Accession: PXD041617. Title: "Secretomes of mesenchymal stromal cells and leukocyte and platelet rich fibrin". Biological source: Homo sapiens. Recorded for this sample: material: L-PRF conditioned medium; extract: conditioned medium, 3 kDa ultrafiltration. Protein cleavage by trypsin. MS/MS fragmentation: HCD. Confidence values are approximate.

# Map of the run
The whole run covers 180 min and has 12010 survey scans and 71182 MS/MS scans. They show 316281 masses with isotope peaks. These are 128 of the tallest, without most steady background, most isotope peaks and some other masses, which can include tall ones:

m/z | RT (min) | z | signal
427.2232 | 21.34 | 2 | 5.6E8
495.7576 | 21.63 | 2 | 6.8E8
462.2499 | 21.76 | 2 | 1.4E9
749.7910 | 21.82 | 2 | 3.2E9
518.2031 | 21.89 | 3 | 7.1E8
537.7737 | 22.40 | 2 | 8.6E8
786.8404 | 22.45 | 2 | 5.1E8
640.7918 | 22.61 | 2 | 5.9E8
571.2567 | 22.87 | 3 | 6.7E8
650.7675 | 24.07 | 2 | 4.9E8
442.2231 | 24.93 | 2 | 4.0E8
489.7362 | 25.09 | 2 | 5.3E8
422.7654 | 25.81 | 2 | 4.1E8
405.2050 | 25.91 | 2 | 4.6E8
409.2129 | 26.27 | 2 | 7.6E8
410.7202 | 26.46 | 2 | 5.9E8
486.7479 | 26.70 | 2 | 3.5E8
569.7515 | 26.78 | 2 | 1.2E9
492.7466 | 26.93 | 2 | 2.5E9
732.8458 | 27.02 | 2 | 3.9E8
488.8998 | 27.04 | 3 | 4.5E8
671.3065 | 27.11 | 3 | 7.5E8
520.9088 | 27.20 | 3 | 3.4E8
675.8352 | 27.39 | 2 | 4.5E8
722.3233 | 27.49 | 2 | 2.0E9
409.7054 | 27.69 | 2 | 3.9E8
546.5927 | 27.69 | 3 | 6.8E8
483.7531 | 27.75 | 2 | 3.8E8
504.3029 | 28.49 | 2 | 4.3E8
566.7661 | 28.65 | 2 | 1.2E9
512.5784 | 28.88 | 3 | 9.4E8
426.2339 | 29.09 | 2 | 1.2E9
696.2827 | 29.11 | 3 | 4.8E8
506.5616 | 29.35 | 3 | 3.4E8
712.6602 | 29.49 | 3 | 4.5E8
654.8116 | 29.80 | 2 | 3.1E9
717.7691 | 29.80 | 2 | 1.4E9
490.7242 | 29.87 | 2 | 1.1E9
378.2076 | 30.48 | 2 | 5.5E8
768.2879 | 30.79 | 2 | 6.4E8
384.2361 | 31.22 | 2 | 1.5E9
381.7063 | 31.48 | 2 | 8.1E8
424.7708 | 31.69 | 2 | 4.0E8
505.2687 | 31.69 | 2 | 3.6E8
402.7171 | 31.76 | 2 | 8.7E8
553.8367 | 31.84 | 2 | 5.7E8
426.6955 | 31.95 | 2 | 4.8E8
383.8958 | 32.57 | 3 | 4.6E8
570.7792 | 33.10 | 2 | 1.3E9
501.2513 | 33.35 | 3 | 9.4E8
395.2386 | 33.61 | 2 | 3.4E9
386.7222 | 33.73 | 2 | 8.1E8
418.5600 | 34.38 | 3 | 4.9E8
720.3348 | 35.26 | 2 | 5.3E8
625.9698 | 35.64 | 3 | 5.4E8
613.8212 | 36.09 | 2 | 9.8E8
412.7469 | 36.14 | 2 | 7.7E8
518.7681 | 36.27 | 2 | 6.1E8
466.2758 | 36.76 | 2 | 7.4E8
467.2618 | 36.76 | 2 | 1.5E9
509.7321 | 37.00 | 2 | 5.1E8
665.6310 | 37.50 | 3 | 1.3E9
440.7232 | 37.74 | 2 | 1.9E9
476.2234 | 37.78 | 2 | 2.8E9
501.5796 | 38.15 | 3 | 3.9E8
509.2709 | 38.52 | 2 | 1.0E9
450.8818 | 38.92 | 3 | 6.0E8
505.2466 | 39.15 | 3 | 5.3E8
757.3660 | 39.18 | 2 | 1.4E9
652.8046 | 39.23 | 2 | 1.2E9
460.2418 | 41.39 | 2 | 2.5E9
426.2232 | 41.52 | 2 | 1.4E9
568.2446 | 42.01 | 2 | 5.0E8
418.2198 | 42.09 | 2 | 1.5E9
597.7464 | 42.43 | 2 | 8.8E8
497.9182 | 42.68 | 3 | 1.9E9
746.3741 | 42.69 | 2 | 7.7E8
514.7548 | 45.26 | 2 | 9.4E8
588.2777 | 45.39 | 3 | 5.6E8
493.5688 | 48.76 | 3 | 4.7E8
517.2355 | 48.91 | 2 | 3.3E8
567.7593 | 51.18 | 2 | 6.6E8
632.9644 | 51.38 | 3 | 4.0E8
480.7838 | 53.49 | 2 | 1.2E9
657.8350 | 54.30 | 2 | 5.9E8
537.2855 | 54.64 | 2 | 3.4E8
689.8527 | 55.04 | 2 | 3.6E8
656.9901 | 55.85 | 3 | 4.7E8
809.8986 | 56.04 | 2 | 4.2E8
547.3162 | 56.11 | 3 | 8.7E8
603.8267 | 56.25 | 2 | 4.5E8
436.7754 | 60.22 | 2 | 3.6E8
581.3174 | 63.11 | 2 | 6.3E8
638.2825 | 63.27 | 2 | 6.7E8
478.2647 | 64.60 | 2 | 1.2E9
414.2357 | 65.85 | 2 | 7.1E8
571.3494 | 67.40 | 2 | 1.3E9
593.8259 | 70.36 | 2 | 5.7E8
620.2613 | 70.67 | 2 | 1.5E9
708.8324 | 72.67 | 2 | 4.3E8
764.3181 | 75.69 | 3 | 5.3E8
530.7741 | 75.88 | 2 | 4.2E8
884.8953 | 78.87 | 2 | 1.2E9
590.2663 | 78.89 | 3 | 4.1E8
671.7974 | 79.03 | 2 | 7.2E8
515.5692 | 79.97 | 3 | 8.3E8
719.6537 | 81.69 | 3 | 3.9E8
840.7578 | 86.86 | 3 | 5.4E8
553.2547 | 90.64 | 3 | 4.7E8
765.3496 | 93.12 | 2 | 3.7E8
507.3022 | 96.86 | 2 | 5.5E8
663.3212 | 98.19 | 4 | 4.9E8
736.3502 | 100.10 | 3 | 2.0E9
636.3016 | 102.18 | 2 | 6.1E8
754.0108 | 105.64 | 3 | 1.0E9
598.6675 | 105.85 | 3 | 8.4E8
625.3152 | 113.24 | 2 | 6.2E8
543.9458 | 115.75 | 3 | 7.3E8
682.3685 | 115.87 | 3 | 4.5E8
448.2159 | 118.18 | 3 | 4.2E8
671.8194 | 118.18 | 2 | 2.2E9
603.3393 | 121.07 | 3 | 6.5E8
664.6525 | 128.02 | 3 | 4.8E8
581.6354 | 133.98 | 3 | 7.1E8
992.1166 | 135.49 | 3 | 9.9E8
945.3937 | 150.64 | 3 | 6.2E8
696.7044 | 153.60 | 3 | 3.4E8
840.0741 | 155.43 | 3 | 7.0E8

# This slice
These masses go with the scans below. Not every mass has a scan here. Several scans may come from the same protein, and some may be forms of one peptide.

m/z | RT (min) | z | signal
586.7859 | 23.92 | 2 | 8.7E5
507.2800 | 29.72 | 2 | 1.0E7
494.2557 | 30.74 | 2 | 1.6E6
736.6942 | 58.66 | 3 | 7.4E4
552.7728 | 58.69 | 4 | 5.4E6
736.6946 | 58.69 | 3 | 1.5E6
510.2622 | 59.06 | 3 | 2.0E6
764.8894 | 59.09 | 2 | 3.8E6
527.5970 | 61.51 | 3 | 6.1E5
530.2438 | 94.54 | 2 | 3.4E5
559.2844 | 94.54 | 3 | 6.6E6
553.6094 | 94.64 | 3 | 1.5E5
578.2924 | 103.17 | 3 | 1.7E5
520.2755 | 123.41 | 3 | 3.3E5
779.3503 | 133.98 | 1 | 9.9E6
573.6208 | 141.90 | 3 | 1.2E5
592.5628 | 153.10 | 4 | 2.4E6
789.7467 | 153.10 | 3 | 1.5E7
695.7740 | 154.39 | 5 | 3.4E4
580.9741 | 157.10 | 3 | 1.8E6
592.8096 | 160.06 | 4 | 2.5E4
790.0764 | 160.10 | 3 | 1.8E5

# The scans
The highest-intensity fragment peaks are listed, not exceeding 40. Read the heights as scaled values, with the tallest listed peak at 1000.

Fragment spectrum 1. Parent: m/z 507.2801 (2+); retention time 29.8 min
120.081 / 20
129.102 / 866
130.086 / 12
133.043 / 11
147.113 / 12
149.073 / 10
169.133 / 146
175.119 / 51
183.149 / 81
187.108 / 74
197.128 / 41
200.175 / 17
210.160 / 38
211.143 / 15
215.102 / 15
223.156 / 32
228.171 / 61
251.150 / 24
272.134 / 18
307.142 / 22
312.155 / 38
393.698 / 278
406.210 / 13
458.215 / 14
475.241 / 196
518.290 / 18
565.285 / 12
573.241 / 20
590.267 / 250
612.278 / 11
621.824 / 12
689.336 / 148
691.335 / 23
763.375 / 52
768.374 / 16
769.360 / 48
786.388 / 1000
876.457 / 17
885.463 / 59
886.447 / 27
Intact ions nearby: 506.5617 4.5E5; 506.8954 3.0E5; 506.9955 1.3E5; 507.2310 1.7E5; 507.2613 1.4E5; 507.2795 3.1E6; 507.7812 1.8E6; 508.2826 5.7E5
Peak annotations:
| m/z | ion |
|---|---|
| 175.12 | y1 +R |
| 475.24 | y3 +WN |
| 590.27 | y4 +D |
| 689.34 | y5 +V |
| 786.39 | y6 +P |
| 393.70 | y6^2+ |
| 885.46 | y7 +V |
| 228.17 | b2 +KV |
| 272.13 | y2-NH3 |
| 458.22 | y3-NH3 |
| 573.24 | y4-NH3 |
| 768.37 | y6-H2O |
| 769.36 | y6-NH3 |
| 210.16 | b2-H2O |
| 211.14 | b2-NH3 |
| 200.18 | a2 |
| 169.13 | internal-VP-CO |
| 187.11 | internal-VD-CO |
| 197.13 | internal-VP |
| 215.10 | internal-VD |
| 312.16 | internal-PVD |
| 612.28 | internal-PVDWN |
Sequence: KVPVDWNR, firm

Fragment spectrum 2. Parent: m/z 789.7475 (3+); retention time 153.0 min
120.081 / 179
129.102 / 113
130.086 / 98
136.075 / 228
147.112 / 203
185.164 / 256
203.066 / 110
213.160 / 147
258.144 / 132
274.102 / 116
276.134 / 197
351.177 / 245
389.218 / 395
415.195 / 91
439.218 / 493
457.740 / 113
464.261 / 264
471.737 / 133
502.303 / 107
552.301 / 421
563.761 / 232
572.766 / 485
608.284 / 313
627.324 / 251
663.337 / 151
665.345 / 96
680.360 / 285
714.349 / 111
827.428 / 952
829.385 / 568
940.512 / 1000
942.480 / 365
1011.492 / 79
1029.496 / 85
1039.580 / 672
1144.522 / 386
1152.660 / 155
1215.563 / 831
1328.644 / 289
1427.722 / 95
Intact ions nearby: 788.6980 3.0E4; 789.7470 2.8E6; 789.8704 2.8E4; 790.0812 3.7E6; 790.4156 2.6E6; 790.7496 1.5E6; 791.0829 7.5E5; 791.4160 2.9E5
Peak annotations:
| m/z | ion |
|---|---|
| 147.11 | y1 +K |
| 439.22 | y3 +YE |
| 552.30 | y4 +L |
| 680.36 | y5 +Q |
| 827.43 | y6 +F |
| 940.51 | y7 +I |
| 1039.58 | y8 +V |
| 1152.66 | y9 +L |
| 351.18 | b3 +VNH |
| 464.26 | b4 +L |
| 627.32 | b5 +Y |
| 714.35 | b6 +S |
| 829.39 | b7 +D |
| 415.20 | b7^2+ |
| 471.74 | b8^2+ +L |
| 1029.50 | b9 +S |
| 1144.52 | b10 +D |
| 572.77 | b10^2+ |
| 1215.56 | b11 +A |
| 608.28 | b11^2+ |
| 1328.64 | b12 +L |
| 1427.72 | b13 +V |
| 129.10 | y1-H2O |
| 130.09 | y1-NH3 |
| 258.14 | y2-H2O |
| 663.34 | y5-NH3 |
| 1011.49 | b9-H2O |
| 563.76 | b10-H2O^2+ |
| 185.16 | internal-LV-CO |
| 203.07 | internal-SD |
| 213.16 | internal-LV |
| 274.10 | internal-SDA |
| 276.13 | internal-FQ |
| 389.22 | internal-IFQ |
| 502.30 | internal-IFQL |
| 120.08 | Imm-F |
| 136.08 | Imm-Y |
Sequence: VNHLYSDLSDALVIFQLYEK, firm

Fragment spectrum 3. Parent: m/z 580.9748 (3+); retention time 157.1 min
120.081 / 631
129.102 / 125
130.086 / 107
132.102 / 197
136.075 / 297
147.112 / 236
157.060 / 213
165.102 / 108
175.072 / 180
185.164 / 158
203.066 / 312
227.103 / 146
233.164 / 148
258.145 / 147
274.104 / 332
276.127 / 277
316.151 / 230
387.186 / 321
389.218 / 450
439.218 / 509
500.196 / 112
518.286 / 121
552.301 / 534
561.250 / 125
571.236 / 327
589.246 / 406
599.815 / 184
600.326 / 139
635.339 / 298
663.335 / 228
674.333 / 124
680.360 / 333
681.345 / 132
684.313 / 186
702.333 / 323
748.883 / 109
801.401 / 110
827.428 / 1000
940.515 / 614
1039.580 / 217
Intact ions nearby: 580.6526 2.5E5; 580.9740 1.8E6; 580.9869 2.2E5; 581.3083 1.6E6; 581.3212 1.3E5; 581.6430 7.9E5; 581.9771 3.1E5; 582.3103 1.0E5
Compared with scan 2, the neutral mass is about 626.32 Da lighter. Shared peaks include scan 2's y1, y3, y4, y5, y6, y7 and y8. Shifted by that mass: that scan's b7 to 203.07 (b2 here), b11 to 589.25 (b6 here), b12 to 702.33 (b7 here), b13 to 801.40 (b8 here).
Peak annotations:
| m/z | ion |
|---|---|
| 147.11 | y1 +K |
| 439.22 | y3 +YE |
| 552.30 | y4 +L |
| 680.36 | y5 +Q |
| 827.43 | y6 +F |
| 940.52 | y7 +I |
| 1039.58 | y8 +V |
| 203.07 | b2 +SD |
| 316.15 | b3 +L |
| 589.25 | b6 +SDA |
| 702.33 | b7 +L |
| 801.40 | b8 +V |
| 129.10 | y1-H2O |
| 130.09 | y1-NH3 |
| 258.15 | y2-H2O |
| 663.34 | y5-NH3 |
| 500.20 | b5-H2O |
| 571.24 | b6-H2O |
| 684.31 | b7-H2O |
| 175.07 | a2 |
| 561.25 | a6 |
| 674.33 | a7 |
| 274.10 | internal-SDA |
| 387.19 | internal-LSDA |
| 389.22 | internal-IFQ |
| 120.08 | Imm-F |
| 136.08 | Imm-Y |
Sequence: SDLSDALVIFQLYEK, firm

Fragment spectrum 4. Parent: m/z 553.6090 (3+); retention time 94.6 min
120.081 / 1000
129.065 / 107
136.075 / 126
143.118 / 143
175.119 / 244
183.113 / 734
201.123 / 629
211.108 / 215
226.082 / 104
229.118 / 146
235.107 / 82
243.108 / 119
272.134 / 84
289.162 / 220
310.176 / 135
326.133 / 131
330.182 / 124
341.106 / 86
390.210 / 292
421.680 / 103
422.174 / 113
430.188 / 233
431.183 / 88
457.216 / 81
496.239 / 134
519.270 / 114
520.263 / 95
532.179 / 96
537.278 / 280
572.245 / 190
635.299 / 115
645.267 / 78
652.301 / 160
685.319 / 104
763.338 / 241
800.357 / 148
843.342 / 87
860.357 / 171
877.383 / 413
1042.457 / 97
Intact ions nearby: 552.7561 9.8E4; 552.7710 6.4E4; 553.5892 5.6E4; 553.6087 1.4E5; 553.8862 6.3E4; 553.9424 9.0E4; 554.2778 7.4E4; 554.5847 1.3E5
Peak annotations:
| m/z | ion |
|---|---|
| 175.12 | y1 +R |
| 289.16 | y2 +N |
| 572.25 | y5 +N[Ammonia-loss]EG |
| 685.32 | y6 +L |
| 800.36 | y7 +D |
| 1042.46 | y10 +GGQ |
| 235.11 | b2 +FS |
| 272.13 | y2-NH3 |
| 457.22 | y4-H2O |
| 330.18 | b3-H2O |
| 243.11 | internal-GGQ |
| 326.13 | internal-DLN[Ammonia-loss] |
| 120.08 | Imm-F |
Sequence: FSLVGIGGQDLN[Ammonia-loss]EGNR, speculative

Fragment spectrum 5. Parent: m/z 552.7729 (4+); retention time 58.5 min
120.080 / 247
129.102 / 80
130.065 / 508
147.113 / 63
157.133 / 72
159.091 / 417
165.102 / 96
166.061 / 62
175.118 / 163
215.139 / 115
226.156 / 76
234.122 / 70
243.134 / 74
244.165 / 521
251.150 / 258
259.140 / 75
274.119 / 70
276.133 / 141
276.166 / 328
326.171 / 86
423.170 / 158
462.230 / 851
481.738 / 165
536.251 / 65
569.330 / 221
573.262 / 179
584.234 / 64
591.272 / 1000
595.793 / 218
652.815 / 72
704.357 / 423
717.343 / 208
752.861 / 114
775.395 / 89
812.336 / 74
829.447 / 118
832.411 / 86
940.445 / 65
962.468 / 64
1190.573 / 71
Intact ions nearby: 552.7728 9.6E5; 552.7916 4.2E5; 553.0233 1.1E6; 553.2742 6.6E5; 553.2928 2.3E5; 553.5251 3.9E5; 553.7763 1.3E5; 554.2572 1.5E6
Peak annotations:
| m/z | ion |
|---|---|
| 175.12 | y1 +R |
| 276.17 | y2 +T |
| 462.23 | y4 +GE |
| 591.27 | y5 +E |
| 704.36 | y6 +L |
| 775.40 | y7 +A |
| 832.41 | y8 +G |
| 251.15 | b2 +LH |
| 962.47 | b8 |
| 481.74 | b8^2+ |
| 1190.57 | b10 +ID |
| 595.79 | b10^2+ |
| 717.34 | b12^2+ +WG |
| 752.86 | b13^2+ +A |
| 259.14 | y2-NH3 |
| 573.26 | y5-H2O |
| 215.14 | internal-LE-CO |
| 226.16 | internal-KP |
| 243.13 | internal-LE |
| 584.23 | internal-PENQD |
| 159.09 | Imm-W |
Sequence: LHKPENQDIDWGALEGETR, firm

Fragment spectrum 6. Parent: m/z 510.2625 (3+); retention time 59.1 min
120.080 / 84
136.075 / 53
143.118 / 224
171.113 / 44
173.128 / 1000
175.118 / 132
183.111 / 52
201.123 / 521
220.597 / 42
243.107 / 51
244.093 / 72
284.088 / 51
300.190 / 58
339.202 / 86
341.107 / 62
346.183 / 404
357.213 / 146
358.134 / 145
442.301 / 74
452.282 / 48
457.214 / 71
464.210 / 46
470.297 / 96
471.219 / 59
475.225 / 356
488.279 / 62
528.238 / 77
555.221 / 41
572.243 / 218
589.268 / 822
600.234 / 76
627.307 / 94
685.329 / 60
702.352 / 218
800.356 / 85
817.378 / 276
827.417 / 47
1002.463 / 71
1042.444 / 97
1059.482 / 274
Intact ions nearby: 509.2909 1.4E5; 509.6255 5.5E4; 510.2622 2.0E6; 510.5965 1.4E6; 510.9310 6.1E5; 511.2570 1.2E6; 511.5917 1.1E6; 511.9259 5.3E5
Peak annotations:
| m/z | ion |
|---|---|
| 175.12 | y1 +R |
| 346.18 | y3 +GN |
| 475.23 | y4 +E |
| 589.27 | y5 +N |
| 702.35 | y6 +L |
| 817.38 | y7 +D |
| 1002.46 | y9 +GQ |
| 1059.48 | y10 +G |
| 201.12 | b2 +SL |
| 300.19 | b3 +V |
| 357.21 | b4 +G |
| 470.30 | b5 +I |
| 827.42 | b9 |
| 457.21 | y4-H2O |
| 572.24 | y5-NH3 |
| 685.33 | y6-NH3 |
| 800.36 | y7-NH3 |
| 1042.44 | y10-NH3 |
| 183.11 | b2-H2O |
| 339.20 | b4-H2O |
| 452.28 | b5-H2O |
| 173.13 | a2 |
| 442.30 | a5 |
| 143.12 | internal-GI-CO |
| 171.11 | internal-GI |
| 243.11 | internal-GGQ |
| 244.09 | internal-QD |
| 358.13 | internal-GGQD |
| 471.22 | internal-QDLN |
Sequence: SLVGIGGQDLNEGNR, firm

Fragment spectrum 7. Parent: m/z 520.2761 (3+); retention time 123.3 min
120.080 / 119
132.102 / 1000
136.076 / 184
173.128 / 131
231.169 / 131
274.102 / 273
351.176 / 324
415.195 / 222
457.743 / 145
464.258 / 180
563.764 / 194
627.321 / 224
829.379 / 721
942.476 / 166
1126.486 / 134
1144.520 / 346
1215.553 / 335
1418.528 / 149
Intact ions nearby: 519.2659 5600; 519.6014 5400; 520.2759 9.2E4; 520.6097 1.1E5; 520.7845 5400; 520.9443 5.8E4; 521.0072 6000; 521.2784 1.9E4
Compared with scan 2, this peptide measures about 808.41 Da lighter. Recurring here: scan 2's b3, b4, b5, b7, b7^2+, b10 and b11. Moved by the same mass: that scan's y7 to 132.10 (y1 here), y8 to 231.17 (y2 here).
Peak annotations:
| m/z | ion |
|---|---|
| 132.10 | y1 +I |
| 231.17 | y2 +V |
| 351.18 | b3 +VNH |
| 464.26 | b4 +L |
| 627.32 | b5 +Y |
| 829.38 | b7 +SD |
| 415.20 | b7^2+ |
| 942.48 | b8 +L |
| 1144.52 | b10 +SD |
| 1215.55 | b11 +A |
| 563.76 | b10-H2O^2+ |
| 274.10 | internal-SDA |
| 136.08 | Imm-Y |
Sequence: VNHLYSDLSDALVI, firm

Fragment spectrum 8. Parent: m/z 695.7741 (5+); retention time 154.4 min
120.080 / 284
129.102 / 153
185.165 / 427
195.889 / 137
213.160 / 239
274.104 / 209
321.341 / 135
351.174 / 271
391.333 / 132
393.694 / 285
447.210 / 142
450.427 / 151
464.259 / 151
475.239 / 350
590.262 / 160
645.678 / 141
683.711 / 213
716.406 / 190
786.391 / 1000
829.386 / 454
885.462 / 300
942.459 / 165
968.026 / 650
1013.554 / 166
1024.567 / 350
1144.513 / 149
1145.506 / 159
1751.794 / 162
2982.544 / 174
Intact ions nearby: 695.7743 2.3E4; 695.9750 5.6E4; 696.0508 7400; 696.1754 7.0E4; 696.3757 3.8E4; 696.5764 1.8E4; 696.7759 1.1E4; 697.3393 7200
Against scan 2, this peptide measures about 1107.61 Da heavier. The peaks in common include scan 2's b3, b4, b7 and b10.
Peak annotations:
| m/z | ion |
|---|---|
| 475.24 | y3 +WNR |
| 590.26 | y4 +D |
| 786.39 | y6 +PV |
| 393.69 | y6^2+ |
| 885.46 | y7 +V |
| 1013.55 | y8 +K |
| 968.03 | y15^2+ |
| 645.68 | y15^3+ |
| 1024.57 | y16^2+ +I |
| 716.41 | y17^3+ +V |
| 351.17 | b3 +VNH |
| 464.26 | b4 +L |
| 829.39 | b7 +YSD |
| 942.46 | b8 +L |
| 1144.51 | b10 +SD |
| 2982.54 | b26-H2O |
| 185.17 | internal-LV-CO |
| 213.16 | internal-LV |
| 274.10 | internal-SDA |
| 120.08 | Imm-F |
| 1145.51 | b10 isotope |
Sequence: VNHLYSDLSDALVIFQLYEKIKVPVDWNR, good

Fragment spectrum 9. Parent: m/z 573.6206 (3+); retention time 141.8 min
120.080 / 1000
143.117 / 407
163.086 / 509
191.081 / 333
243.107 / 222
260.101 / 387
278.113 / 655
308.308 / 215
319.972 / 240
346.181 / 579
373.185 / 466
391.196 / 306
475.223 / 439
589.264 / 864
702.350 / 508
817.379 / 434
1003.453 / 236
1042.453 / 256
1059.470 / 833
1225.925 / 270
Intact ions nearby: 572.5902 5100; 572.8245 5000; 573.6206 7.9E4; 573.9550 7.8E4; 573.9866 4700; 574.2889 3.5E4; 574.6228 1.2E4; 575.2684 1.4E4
Relative to scan 6, this peptide measures about 190.07 Da heavier. Shared peaks include scan 6's y3, y4, y5, y6, y7 and y10. Shifted by that mass: that scan's b2 to 391.20 (b3 here).
Peak annotations:
| m/z | ion |
|---|---|
| 346.18 | y3 +GNR |
| 475.22 | y4 +E |
| 589.26 | y5 +N |
| 702.35 | y6 +L |
| 817.38 | y7 +D |
| 1059.47 | y10 +GGQ |
| 191.08 | b1 +[Carbamyl]-F |
| 278.11 | b2 +S |
| 391.20 | b3 +L |
| 1042.45 | y10-NH3 |
| 260.10 | b2-H2O |
| 373.19 | b3-H2O |
| 163.09 | a1 |
| 243.11 | internal-GGQ |
| 120.08 | Imm-F |
Sequence: [Carbamyl]-FSLVGIGGQDLNEGNR, good

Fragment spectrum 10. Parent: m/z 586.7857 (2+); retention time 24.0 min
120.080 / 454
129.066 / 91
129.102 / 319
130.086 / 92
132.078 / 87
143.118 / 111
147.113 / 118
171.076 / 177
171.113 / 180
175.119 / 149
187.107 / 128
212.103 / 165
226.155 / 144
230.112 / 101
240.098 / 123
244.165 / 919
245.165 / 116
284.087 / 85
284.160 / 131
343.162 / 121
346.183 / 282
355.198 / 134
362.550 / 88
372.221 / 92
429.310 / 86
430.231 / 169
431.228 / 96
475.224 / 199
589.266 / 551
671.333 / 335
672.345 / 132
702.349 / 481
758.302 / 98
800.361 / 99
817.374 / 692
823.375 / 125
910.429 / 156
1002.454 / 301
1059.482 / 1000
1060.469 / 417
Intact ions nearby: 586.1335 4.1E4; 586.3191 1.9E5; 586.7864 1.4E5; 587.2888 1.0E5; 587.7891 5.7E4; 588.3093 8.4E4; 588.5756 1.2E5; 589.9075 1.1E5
Compared with scan 6, the neutral mass is about 356.21 Da lighter. The peaks in common include scan 6's y1, y3, y4, y5, y6, y7, y9 and y10.
Peak annotations:
| m/z | ion |
|---|---|
| 175.12 | y1 +R |
| 346.18 | y3 +GN |
| 475.22 | y4 +E |
| 589.27 | y5 +N |
| 702.35 | y6 +L |
| 817.37 | y7 +D |
| 1002.45 | y9 +GQ |
| 1059.48 | y10 +G |
| 171.11 | b2 +IG |
| 343.16 | y6-NH3^2+ |
| 800.36 | y7-NH3 |
| 143.12 | a2 |
Sequence: IGGQDLNEGNR, firm

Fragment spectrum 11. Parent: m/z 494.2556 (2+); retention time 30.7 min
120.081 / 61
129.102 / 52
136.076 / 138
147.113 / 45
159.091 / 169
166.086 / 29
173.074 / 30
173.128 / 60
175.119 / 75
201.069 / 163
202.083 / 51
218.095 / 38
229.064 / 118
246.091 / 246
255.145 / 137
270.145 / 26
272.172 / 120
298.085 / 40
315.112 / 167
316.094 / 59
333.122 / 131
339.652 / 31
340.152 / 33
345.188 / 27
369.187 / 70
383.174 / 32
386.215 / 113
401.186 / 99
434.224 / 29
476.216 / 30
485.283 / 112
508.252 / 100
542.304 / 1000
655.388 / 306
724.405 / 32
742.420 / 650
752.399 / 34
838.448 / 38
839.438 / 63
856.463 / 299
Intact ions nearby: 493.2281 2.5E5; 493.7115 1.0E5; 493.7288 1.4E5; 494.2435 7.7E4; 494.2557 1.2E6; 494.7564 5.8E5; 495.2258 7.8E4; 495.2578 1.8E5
Peak annotations:
| m/z | ion |
|---|---|
| 175.12 | y1 +R |
| 272.17 | y2 +P |
| 386.22 | y3 +N |
| 485.28 | y4 +V |
| 542.30 | y5 +G |
| 655.39 | y6 +L |
| 742.42 | y7 +S |
| 856.46 | y8 +N |
| 246.09 | b2 +MN |
| 333.12 | b3 +S |
| 255.15 | y2-NH3 |
| 369.19 | y3-NH3 |
| 724.41 | y7-H2O |
| 838.45 | y8-H2O |
| 839.44 | y8-NH3 |
| 229.06 | b2-NH3 |
| 315.11 | b3-H2O |
| 316.09 | b3-NH3 |
| 218.10 | a2 |
| 202.08 | internal-NS |
Sequence: MNSLGVNPR, firm

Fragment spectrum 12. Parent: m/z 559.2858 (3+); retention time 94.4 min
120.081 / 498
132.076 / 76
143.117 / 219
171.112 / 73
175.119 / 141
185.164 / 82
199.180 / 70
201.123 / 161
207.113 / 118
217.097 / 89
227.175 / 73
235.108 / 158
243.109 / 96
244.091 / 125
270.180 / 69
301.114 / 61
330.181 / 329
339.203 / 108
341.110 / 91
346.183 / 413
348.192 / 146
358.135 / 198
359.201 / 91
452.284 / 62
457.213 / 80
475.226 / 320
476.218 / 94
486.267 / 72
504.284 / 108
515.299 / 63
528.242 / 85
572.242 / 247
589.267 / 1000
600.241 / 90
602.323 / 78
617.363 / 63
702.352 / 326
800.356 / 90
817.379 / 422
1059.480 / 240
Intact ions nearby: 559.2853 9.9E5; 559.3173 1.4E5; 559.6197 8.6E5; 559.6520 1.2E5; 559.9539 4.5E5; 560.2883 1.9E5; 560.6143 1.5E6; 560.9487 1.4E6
Compared with scan 9, the neutral mass is about 43.00 Da lighter. Recurring here: scan 9's y3, y4, y5, y6, y7 and y10. Shifted by that mass: scan 9's b2 to 235.11, b3 to 348.19.
Peak annotations:
| m/z | ion |
|---|---|
| 175.12 | y1 +R |
| 346.18 | y3 +GN |
| 475.23 | y4 +E |
| 589.27 | y5 +N |
| 702.35 | y6 +L |
| 817.38 | y7 +D |
| 1059.48 | y10 +GGQ |
| 235.11 | b2 +FS |
| 348.19 | b3 +L |
| 504.28 | b5 +VG |
| 617.36 | b6 +I |
| 457.21 | y4-H2O |
| 572.24 | y5-NH3 |
| 800.36 | y7-NH3 |
| 217.10 | b2-H2O |
| 330.18 | b3-H2O |
| 486.27 | b5-H2O |
| 207.11 | a2 |
| 143.12 | internal-GI-CO |
| 171.11 | internal-GI |
| 201.12 | internal-SL |
| 243.11 | internal-GGQ |
| 244.09 | internal-QD |
| 270.18 | internal-LVG |
| 301.11 | internal-GQD |
| 358.14 | internal-GGQD |
| 120.08 | Imm-F |
Sequence: FSLVGIGGQDLNEGNR, firm

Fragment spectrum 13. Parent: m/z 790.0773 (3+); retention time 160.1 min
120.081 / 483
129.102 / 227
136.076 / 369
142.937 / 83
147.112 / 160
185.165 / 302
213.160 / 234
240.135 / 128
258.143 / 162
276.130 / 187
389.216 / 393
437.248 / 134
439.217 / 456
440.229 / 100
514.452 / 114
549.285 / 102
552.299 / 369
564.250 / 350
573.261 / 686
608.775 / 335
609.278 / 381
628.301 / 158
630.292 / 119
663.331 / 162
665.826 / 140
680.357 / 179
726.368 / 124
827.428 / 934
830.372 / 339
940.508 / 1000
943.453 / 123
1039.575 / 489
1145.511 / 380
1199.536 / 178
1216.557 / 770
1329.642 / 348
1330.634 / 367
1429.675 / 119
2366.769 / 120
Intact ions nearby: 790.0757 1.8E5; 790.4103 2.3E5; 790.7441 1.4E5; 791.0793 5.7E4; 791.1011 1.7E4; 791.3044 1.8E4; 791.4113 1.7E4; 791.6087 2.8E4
Relative to scan 2, the neutral mass is about 0.99 Da heavier. Shared peaks include that scan's y1, y3, y4, y5, y6, y7 and y8. Shifted by that mass, divided by the ion's charge: that scan's b5 to 628.30, b7 to 830.37, b10 to 1145.51, b10^2+ to 573.26, b11 to 1216.56.
Peak annotations:
| m/z | ion |
|---|---|
| 147.11 | y1 +K |
| 439.22 | y3 +YE |
| 552.30 | y4 +L |
| 680.36 | y5 +Q |
| 827.43 | y6 +F |
| 940.51 | y7 +I |
| 1039.58 | y8 +V |
| 628.30 | b5 |
| 830.37 | b7 +SD |
| 943.45 | b8 +L |
| 1145.51 | b10 +SD |
| 573.26 | b10^2+ |
| 1216.56 | b11 +A |
| 608.78 | b11^2+ |
| 1329.64 | b12 +L |
| 129.10 | y1-H2O |
| 258.14 | y2-H2O |
| 663.33 | y5-NH3 |
| 564.25 | b10-H2O^2+ |
| 1199.54 | b11-NH3 |
| 185.17 | internal-LV-CO |
| 213.16 | internal-LV |
| 389.22 | internal-IFQ |
| 120.08 | Imm-F |
| 136.08 | Imm-Y |
| 609.28 | b11^2+ isotope |
| 1330.63 | b12 isotope |
Sequence: VN[Deamidated]HLYSDLSDALVIFQLYEK, good

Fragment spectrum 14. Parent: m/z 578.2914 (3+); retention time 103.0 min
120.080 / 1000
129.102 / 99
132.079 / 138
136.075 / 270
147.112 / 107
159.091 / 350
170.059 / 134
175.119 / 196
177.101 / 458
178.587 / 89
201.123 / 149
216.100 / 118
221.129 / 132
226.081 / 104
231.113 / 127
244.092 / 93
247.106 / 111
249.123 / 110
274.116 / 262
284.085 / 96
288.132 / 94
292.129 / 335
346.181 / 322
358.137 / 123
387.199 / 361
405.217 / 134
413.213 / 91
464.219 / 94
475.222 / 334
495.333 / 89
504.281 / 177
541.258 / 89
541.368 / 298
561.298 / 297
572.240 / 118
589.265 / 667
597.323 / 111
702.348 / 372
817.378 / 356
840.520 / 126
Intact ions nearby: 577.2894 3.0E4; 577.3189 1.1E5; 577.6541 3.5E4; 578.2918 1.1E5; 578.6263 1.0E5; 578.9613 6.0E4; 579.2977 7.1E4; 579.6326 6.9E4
Relative to scan 12, the neutral mass is about 57.02 Da heavier. Recurring here: scan 12's y1, y3, y4, y5, y6 and y7. Moved by the same mass: scan 12's b2 to 292.13, b3 to 405.22, b5 to 561.30.
Peak annotations:
| m/z | ion |
|---|---|
| 175.12 | y1 +R |
| 346.18 | y3 +GN |
| 475.22 | y4 +E |
| 589.27 | y5 +N |
| 702.35 | y6 +L |
| 817.38 | y7 +D |
| 292.13 | b2 +[Carbamidomethyl]-FS |
| 405.22 | b3 +L |
| 504.28 | b4 +V |
| 561.30 | b5 +G |
| 572.24 | y5-NH3 |
| 464.22 | y8-H2O^2+ |
| 274.12 | b2-H2O |
| 387.20 | b3-H2O |
| 177.10 | a1 |
| 201.12 | internal-SL |
| 244.09 | internal-QD |
| 358.14 | internal-GGQD |
| 120.08 | Imm-F |
Sequence: [Carbamidomethyl]-FSLVGIGGQDLNEGNR, fair

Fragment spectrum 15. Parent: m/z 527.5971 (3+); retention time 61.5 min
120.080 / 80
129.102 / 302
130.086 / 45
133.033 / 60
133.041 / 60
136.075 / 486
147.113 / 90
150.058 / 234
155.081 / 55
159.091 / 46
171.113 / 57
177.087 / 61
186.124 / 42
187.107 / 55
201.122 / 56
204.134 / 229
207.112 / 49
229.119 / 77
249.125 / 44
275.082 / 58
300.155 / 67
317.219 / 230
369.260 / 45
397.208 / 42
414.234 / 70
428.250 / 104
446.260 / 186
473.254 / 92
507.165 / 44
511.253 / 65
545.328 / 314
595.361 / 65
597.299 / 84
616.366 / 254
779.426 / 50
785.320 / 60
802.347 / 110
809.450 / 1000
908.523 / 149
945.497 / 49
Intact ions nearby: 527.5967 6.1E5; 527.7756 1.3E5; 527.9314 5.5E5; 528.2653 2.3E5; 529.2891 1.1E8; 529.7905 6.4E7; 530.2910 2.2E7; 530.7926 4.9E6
Peak annotations:
| m/z | ion |
|---|---|
| 147.11 | y1 +K |
| 204.13 | y2 +G |
| 317.22 | y3 +L |
| 446.26 | y4 +E |
| 545.33 | y5 +V |
| 616.37 | y6 +A |
| 779.43 | y7 +Y |
| 414.23 | b3 +[Carbamyl]-KIE |
| 802.35 | b6 +NC[Carbamidomethyl]N |
| 129.10 | y1-H2O |
| 130.09 | y1-NH3 |
| 186.12 | y2-H2O |
| 187.11 | y2-NH3 |
| 428.25 | y4-H2O |
| 397.21 | b3-NH3 |
| 511.25 | b4-NH3 |
| 785.32 | b6-NH3 |
| 171.11 | internal-AV |
| 201.12 | internal-VE-CO |
| 229.12 | internal-VE |
| 275.08 | internal-NC[Carbamidomethyl] |
| 300.16 | internal-AVE |
| 133.04 | Imm-C(cam) |
| 136.08 | Imm-Y |
Sequence: [Carbamyl]-KIENC[Carbamidomethyl]NYAVELGK, tentative / [Carbamyl]-KLENC[Carbamidomethyl]NYAVELGK, tentative
Leucine and isoleucine cannot be told apart here.

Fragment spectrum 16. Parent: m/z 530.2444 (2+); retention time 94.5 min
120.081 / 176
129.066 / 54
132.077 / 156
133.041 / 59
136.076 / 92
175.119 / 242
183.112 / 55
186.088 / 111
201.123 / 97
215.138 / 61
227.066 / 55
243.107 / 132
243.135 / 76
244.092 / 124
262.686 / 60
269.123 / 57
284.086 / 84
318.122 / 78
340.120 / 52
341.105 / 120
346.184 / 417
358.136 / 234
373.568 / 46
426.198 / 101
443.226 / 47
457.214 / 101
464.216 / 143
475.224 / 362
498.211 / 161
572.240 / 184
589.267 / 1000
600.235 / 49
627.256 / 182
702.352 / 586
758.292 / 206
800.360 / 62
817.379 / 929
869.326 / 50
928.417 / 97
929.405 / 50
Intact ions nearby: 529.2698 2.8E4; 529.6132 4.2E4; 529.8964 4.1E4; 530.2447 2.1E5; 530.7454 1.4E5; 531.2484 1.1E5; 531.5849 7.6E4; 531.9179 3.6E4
Against scan 10, this peptide measures about 113.08 Da lighter. The peaks in common include scan 10's y1, y3, y4, y5, y6 and y7.
Peak annotations:
| m/z | ion |
|---|---|
| 175.12 | y1 +R |
| 346.18 | y3 +GN |
| 475.22 | y4 +E |
| 589.27 | y5 +N |
| 702.35 | y6 +L |
| 817.38 | y7 +D |
| 243.11 | b3 +GGQ |
| 358.14 | b4 +D |
| 457.21 | y4-H2O |
| 572.24 | y5-NH3 |
| 800.36 | y7-NH3 |
| 928.42 | y8-NH3 |
| 464.22 | y8-H2O^2+ |
| 341.11 | b4-NH3 |
| 186.09 | internal-GQ |
| 244.09 | internal-QD |
Sequence: GGQDLNEGNR, firm

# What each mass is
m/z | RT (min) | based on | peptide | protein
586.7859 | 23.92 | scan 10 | IGGQDLNEGNR | LCP1
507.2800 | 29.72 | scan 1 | KVPVDWNR | LCP1
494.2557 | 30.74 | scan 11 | MNSLGVNPR | LCP1
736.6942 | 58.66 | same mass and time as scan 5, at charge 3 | LHKPENQDIDWGALEGETR | LCP1
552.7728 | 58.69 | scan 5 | LHKPENQDIDWGALEGETR | LCP1
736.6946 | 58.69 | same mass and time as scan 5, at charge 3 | LHKPENQDIDWGALEGETR | LCP1
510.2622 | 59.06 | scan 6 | SLVGIGGQDLNEGNR | LCP1
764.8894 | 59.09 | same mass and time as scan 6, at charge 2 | SLVGIGGQDLNEGNR | LCP1
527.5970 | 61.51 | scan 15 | [Carbamyl]-KIENC[Carbamidomethyl]NYAVELGK (I or L uncertain) | LCP1 (or a close relative)
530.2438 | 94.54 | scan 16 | GGQDLNEGNR | LCP1
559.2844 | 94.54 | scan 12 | FSLVGIGGQDLNEGNR | LCP1
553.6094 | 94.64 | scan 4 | FSLVGIGGQDLN[Ammonia-loss]EGNR (only a guess) | LCP1, if the peptide is right
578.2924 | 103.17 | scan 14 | [Carbamidomethyl]-FSLVGIGGQDLNEGNR (uncertain) | LCP1, if the peptide is right
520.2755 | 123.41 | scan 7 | VNHLYSDLSDALVI | LCP1
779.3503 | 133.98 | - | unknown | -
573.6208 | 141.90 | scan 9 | [Carbamyl]-FSLVGIGGQDLNEGNR | LCP1
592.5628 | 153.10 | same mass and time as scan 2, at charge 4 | VNHLYSDLSDALVIFQLYEK | LCP1
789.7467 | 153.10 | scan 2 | VNHLYSDLSDALVIFQLYEK | LCP1
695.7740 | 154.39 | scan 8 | VNHLYSDLSDALVIFQLYEKIKVPVDWNR | LCP1
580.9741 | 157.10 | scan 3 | SDLSDALVIFQLYEK | LCP1
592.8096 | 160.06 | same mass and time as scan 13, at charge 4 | VN[Deamidated]HLYSDLSDALVIFQLYEK | LCP1
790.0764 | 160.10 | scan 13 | VN[Deamidated]HLYSDLSDALVIFQLYEK | LCP1

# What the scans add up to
- Scans 1, 2, 3, 5, 6, 7, 8, 9, 10, 11, 12, 13, 15 and 16: 12 peptides of Plastin-2 (LCP1, P13796). These scans cover residues 377-395, 404-441, 456-468 and 473-488 of its 627 residues. 1 of the peptides could also come from a close relative. Scans 4 and 14 may belong here too.